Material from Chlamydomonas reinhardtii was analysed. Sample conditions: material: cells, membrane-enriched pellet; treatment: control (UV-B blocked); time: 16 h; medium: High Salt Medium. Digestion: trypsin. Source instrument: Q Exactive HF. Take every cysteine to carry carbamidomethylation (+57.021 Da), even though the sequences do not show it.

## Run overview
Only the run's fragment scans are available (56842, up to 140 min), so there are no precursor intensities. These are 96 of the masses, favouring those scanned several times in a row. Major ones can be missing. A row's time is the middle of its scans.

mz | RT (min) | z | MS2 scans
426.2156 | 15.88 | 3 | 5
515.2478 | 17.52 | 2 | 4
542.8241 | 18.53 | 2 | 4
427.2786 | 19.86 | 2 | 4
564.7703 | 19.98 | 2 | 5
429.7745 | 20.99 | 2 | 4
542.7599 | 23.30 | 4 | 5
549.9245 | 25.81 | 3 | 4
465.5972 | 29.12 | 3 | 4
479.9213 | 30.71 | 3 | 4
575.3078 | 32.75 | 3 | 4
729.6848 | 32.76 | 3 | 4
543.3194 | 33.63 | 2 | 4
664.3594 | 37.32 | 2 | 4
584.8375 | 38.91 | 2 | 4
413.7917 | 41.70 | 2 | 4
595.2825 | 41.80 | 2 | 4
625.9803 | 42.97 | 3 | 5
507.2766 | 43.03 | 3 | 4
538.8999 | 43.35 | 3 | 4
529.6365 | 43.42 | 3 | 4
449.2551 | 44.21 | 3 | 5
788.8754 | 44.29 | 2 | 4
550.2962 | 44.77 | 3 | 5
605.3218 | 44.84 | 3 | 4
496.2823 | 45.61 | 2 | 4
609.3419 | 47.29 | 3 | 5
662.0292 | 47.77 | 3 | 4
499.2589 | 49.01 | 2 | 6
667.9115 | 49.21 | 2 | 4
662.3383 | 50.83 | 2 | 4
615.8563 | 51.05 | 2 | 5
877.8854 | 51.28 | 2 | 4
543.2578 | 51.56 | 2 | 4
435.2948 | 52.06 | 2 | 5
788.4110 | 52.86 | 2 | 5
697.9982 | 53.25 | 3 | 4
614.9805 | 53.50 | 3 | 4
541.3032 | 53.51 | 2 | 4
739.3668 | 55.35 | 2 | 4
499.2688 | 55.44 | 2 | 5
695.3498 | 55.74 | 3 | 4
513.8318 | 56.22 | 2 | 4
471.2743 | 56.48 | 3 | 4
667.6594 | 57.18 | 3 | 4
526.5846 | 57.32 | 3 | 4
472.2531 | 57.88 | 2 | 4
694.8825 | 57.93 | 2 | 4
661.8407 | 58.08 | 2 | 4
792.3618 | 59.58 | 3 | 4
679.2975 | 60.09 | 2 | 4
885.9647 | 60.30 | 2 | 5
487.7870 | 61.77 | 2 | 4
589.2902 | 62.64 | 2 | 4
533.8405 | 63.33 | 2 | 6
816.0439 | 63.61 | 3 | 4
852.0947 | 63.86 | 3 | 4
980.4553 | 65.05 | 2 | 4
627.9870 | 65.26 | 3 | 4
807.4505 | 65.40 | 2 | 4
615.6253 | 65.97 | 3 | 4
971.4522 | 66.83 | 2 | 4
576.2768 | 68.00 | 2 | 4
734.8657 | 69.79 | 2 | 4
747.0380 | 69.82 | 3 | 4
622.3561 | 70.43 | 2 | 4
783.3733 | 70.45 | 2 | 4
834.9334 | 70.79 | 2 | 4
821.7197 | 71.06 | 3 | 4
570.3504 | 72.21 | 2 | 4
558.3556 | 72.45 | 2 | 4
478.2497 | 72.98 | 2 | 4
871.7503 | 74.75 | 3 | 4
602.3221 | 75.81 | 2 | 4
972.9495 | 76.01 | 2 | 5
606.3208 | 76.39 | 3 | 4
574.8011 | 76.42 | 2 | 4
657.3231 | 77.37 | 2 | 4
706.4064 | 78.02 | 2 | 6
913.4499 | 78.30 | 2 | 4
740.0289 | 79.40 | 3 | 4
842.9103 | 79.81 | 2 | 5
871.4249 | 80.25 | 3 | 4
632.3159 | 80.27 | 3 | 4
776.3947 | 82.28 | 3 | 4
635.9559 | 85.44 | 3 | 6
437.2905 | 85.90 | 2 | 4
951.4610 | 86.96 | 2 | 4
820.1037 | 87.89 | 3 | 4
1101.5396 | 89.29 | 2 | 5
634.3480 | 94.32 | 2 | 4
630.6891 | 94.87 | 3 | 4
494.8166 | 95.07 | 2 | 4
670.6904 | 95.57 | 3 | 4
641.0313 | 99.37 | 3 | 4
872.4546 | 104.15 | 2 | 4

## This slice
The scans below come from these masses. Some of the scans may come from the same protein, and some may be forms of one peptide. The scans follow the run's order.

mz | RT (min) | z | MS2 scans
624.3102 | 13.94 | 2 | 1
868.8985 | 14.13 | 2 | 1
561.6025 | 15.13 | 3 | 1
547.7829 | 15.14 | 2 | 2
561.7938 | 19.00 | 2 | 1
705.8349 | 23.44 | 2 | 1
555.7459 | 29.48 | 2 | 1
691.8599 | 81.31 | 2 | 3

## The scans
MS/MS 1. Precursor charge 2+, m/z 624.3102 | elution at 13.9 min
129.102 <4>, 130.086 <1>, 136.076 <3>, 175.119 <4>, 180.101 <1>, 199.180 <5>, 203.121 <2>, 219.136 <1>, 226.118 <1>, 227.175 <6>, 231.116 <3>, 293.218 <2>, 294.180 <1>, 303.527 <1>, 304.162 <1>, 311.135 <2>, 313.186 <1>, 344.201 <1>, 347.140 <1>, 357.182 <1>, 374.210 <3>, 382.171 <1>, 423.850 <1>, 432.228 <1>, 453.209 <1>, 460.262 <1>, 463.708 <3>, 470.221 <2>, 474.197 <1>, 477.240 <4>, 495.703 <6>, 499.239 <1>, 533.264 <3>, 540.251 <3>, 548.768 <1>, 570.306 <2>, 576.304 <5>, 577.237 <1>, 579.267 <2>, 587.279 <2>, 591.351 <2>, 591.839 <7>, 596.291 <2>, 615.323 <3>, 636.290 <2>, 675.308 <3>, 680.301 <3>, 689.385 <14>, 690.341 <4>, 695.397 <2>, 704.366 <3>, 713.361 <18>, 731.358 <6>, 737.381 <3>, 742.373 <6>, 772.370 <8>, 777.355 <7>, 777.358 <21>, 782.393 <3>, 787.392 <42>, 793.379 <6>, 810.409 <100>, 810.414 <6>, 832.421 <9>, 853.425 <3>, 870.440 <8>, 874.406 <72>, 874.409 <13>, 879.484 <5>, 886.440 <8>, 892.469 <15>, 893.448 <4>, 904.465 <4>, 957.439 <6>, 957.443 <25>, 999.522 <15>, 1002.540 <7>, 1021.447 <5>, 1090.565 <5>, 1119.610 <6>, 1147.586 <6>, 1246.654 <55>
Peak assignments: 175.119 y1 +R, 304.162 y2 +E, 533.264 y4 +TQ, 680.301 y5 +M[+15.9949], 777.355 y6 +P, 874.409 y7 +P, 1021.447 y8 +M[+15.9949], 227.175 b2 +LI, 374.210 b3 +M[+15.9949], 713.361 y6-CH4SO, 810.409 y7-CH4SO, 957.443 y8-CH4SO, 199.180 a2
Hits:
1) LIM[+15.9949]PPM[+15.9949]TQER [90%]
Source protein: Ribosome-recycling factor, chloroplastic (CHLRE_03g156050v5, A0A2K3DW10)

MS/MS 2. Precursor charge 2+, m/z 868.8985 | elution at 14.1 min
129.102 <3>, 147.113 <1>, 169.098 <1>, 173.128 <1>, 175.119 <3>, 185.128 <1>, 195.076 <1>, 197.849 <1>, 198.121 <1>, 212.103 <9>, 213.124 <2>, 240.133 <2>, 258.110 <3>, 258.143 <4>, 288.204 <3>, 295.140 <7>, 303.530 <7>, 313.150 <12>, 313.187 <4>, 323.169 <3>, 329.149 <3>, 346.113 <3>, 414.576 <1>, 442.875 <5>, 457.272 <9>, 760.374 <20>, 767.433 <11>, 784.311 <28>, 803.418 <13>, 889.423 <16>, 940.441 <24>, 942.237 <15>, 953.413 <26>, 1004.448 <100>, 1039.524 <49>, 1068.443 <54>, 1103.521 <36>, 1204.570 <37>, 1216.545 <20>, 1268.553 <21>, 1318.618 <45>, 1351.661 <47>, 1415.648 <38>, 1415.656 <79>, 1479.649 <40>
Peak assignments: 175.119 y1 +R, 288.204 y2 +L, 953.413 y7, 1068.443 y8 +D, 1268.553 y10 +TV, 1479.649 y12 +PN, 258.143 b3 +GVT, 760.374 y6-CH4SO, 1004.448 y8-CH4SO, 1415.648 y12-CH4SO, 240.133 b3-H2O, 129.102 a2
Hits:
1) GVTPNTVDENM[+15.9949]M[+15.9949]QLR [90%]
Source protein: histone deacetylase (CHLRE_09g387393v5, A0A2K3DDU4)

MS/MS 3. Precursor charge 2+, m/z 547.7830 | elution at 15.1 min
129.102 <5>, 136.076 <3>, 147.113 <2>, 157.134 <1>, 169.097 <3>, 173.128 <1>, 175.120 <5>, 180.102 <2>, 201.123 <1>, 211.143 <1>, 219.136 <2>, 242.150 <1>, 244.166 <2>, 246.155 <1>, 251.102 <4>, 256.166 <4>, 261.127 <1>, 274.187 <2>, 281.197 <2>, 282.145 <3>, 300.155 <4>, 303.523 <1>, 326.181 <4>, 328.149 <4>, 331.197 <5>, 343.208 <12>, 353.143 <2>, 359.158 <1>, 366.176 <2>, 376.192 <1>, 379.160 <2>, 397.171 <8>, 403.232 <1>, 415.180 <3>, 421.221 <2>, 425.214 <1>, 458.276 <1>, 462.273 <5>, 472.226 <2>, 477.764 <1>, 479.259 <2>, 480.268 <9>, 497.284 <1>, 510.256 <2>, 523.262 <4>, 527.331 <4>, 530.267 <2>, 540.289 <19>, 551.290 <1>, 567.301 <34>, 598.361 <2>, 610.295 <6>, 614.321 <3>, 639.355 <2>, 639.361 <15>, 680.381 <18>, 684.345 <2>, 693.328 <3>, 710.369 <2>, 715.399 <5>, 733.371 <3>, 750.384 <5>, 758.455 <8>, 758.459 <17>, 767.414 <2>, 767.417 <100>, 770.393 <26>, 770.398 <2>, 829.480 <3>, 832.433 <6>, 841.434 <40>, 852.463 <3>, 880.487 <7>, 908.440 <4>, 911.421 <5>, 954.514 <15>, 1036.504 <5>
Peak assignments: 175.120 y1 +R, 246.155 y2 +A, 343.208 y3 +P, 480.268 y4 +H, 567.301 y5 +S, 680.381 y6 +I, 767.417 y7 +S, 880.487 y8 +I, 328.149 b3 +[+27.9949]-EGI, 415.180 b4 +S, 425.214 b8(2+), 326.181 y3-NH3, 750.384 y7-NH3, 397.171 b4-H2O, 510.256 b5-H2O, 300.155 a3, 169.097 internal-PA, 173.128 internal-IS-CO, 201.123 internal-IS
Hits:
1) [+27.9949]-EGISISHPAR [80%]
Source protein: Magnesium-chelatase subunit ChlI, chloroplastic (CHLI, Q94FT3), if the peptide is right

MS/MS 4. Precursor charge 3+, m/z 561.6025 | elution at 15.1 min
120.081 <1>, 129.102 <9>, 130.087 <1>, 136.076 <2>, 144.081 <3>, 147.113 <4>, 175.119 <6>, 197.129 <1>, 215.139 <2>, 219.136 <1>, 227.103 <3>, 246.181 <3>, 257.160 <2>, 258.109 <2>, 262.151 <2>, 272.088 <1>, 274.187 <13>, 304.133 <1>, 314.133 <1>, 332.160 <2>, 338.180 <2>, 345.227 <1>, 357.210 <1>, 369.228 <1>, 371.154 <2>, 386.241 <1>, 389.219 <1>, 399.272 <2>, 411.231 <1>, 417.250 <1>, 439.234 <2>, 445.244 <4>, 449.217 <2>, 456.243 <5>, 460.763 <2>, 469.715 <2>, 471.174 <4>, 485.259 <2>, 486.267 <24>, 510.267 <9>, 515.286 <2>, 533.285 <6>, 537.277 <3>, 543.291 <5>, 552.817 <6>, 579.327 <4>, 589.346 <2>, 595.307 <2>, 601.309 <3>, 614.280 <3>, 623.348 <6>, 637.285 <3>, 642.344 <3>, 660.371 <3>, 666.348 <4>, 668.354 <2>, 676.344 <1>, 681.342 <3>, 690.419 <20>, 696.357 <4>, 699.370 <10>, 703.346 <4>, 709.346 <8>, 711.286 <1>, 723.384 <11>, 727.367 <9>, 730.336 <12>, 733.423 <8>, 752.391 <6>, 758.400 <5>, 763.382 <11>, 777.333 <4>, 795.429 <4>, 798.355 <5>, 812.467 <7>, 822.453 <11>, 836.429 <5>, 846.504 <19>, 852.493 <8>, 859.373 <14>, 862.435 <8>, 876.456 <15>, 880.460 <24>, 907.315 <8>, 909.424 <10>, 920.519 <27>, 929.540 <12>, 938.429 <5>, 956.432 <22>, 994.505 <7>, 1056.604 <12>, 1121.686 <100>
Peak assignments: 175.119 y1 +R, 274.187 y2 +V, 389.219 y3 +D, 486.267 y4 +P, 730.336 y6 +ED, 859.373 y7 +E, 956.432 y8 +P, 614.280 b6, 727.367 b7 +L, 257.160 y2-NH3, 938.429 y8-H2O, 469.715 y8-H2O(2+), 227.103 b2-NH3, 709.346 b7-H2O, 699.370 a7
Hits:
1) DKPTDGLPEEDPDVR [99%]
Source protein: histone deacetylase (CHLRE_09g387393v5, A0A2K3DDU4)

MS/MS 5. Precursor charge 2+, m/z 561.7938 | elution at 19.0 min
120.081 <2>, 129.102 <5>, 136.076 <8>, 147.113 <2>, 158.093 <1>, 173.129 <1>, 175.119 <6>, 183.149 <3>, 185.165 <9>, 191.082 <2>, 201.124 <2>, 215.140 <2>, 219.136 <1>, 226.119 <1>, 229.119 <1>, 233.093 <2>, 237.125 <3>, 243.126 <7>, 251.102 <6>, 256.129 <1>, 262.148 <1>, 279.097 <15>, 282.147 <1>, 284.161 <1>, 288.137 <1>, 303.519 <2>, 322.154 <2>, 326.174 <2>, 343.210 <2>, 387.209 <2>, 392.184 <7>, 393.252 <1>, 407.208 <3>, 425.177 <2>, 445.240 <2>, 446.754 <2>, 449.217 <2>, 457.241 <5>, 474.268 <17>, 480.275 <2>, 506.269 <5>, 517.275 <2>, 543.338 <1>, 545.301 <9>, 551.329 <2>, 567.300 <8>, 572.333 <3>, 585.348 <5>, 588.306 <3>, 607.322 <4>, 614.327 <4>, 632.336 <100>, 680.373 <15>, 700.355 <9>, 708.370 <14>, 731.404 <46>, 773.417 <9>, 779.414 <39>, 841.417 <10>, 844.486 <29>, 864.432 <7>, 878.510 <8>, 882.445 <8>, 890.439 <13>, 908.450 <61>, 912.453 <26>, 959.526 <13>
Peak assignments: 175.119 y1 +R, 474.268 y4 +PTT, 545.301 y5 +A, 632.336 y6 +S, 731.404 y7 +V, 844.486 y8 +L, 959.526 y9 +D, 279.097 b2 +YD, 392.184 b3 +L, 158.093 y1-NH3, 457.241 y4-NH3, 614.327 y6-H2O, 251.102 a2, 201.124 internal-DL-CO, 229.119 internal-DL, 256.129 internal-SAP, 136.076 immonium Y
Hits:
1) YDLVSAPTTR [99%]
Source protein: Uncharacterized protein (CHLRE_03g199759v5, A8JBN8)

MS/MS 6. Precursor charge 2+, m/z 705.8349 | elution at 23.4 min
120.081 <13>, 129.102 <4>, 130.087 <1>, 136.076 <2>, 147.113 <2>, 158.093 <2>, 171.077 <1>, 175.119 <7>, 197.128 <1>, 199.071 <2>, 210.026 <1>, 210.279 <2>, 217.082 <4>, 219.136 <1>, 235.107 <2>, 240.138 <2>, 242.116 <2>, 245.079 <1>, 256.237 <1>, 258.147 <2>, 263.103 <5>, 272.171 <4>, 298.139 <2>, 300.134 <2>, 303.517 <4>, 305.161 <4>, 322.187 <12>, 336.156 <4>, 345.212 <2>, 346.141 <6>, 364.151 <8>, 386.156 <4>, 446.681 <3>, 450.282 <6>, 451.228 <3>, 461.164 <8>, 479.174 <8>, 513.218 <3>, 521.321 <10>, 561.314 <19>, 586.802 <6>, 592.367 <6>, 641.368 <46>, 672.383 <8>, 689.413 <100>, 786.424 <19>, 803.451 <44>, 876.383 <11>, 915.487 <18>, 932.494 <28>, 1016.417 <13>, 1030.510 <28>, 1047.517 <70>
Peak assignments: 147.113 y1 +K, 450.282 y3 +FR, 521.321 y4 +A, 592.367 y5 +A, 689.413 y6 +P, 345.212 y6(2+), 803.451 y7 +N, 932.494 y8 +E, 1047.517 y9 +D, 217.082 b2 +[+27.9949]-ST, 364.151 b3 +F, 479.174 b4 +D, 129.102 y1-H2O, 130.087 y1-NH3, 672.383 y6-NH3, 786.424 y7-NH3, 1030.510 y9-NH3, 199.071 b2-H2O, 346.141 b3-H2O, 461.164 b4-H2O, 336.156 a3, 235.107 internal-FD-CO, 245.079 internal-DE, 263.103 internal-FD, 120.081 immonium F
Hits:
1) [+27.9949]-STFDENPAAFRK [90%]
Source protein: Magnesium-chelatase subunit ChlI, chloroplastic (CHLI, Q94FT3)

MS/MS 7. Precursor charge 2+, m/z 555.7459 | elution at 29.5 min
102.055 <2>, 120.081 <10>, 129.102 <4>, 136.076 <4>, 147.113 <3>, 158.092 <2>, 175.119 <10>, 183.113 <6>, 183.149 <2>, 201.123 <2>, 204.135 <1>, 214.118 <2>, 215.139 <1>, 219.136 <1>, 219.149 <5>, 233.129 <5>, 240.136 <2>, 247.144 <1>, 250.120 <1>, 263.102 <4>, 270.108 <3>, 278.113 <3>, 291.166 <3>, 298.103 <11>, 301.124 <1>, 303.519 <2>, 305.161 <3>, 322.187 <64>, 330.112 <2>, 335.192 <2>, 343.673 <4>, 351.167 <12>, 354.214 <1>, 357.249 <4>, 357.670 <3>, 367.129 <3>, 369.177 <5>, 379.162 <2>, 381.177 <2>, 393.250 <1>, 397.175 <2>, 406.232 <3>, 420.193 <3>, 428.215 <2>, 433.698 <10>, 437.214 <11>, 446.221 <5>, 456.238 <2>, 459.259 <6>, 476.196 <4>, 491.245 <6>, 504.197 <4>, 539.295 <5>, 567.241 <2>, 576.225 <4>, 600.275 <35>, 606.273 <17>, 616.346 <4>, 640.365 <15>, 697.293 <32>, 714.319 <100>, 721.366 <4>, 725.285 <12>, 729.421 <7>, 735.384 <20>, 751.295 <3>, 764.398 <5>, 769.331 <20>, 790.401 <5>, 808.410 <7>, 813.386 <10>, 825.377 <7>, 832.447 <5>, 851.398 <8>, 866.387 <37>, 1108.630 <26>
Peak assignments: 175.119 y1 +R, 322.187 y2 +F, 437.214 y3 +D, 600.275 y4 +Y, 714.319 y5 +N, 813.386 y6 +V, 298.103 b3 +[-17.0265]-QGE, 397.175 b4 +V, 158.092 y1-NH3, 305.161 y2-NH3, 697.293 y5-NH3, 379.162 b4-H2O, 270.108 a3, 369.177 a4, 214.118 internal-VN, 250.120 internal-NY-CO, 263.102 internal-DF, 278.113 internal-NY, 102.055 immonium E, 120.081 immonium F, 136.076 immonium Y
Hits:
1) [-17.0265]-QGEVNYDFR [99%]
Source protein: Magnesium-chelatase subunit ChlI, chloroplastic (CHLI, Q94FT3)

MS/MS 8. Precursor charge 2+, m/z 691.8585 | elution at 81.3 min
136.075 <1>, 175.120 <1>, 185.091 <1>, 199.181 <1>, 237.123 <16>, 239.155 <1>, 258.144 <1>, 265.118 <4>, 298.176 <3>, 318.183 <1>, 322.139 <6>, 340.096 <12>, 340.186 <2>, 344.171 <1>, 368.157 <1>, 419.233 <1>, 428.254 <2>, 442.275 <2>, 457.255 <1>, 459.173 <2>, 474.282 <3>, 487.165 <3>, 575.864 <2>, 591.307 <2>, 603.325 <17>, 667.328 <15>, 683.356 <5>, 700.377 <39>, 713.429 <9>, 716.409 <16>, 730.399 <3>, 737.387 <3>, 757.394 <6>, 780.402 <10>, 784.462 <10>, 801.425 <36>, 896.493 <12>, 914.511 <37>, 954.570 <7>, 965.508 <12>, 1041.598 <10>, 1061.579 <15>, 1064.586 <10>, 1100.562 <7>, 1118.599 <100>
Peak assignments: 175.120 y1 +R, 474.282 y3 +LW, 603.325 y4 +E, 700.377 y5 +P, 801.425 y6 +T, 914.511 y7 +L, 1061.579 y8 +F, 1118.599 y9 +G, 265.118 b2 +TY, 322.139 b3 +G, 344.171 y2-NH3, 457.255 y3-NH3, 896.493 y7-H2O, 237.123 a2, 318.183 internal-GFL, 340.186 internal-PEL, 136.075 immonium Y
Hits:
1) TYGFLTPELWR [99%]
Source protein: Small ribosomal subunit protein uS5 (CHLRE_01g039250v5, A0A2K3E794)

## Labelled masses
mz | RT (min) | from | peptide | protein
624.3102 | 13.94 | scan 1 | LIM[+15.9949]PPM[+15.9949]TQER | Ribosome-recycling factor, chloroplastic (A0A2K3DW10)
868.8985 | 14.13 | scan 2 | GVTPNTVDENM[+15.9949]M[+15.9949]QLR | histone deacetylase (A0A2K3DDU4)
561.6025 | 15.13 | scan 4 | DKPTDGLPEEDPDVR | histone deacetylase (A0A2K3DDU4)
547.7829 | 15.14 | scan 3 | [+27.9949]-EGISISHPAR (uncertain) | CHLI, if the peptide is right
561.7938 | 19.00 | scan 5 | YDLVSAPTTR | Uncharacterized protein (A8JBN8)
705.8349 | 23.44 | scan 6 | [+27.9949]-STFDENPAAFRK | CHLI
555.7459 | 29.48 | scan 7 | [-17.0265]-QGEVNYDFR | CHLI
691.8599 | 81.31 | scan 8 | TYGFLTPELWR | Small ribosomal subunit protein uS5 (A0A2K3E794)

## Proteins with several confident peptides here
- Scans 2 and 4: 2 peptides of histone deacetylase (CHLRE_09g387393v5, A0A2K3DDU4). These scans cover residues 75-89 and 394-408 of its 575 residues.
- Scans 6 and 7: 2 peptides of Magnesium-chelatase subunit ChlI, chloroplastic (CHLI, Q94FT3). These scans cover residues 297-308 and 330-338 of its 417 residues. Scan 3 may belong here too.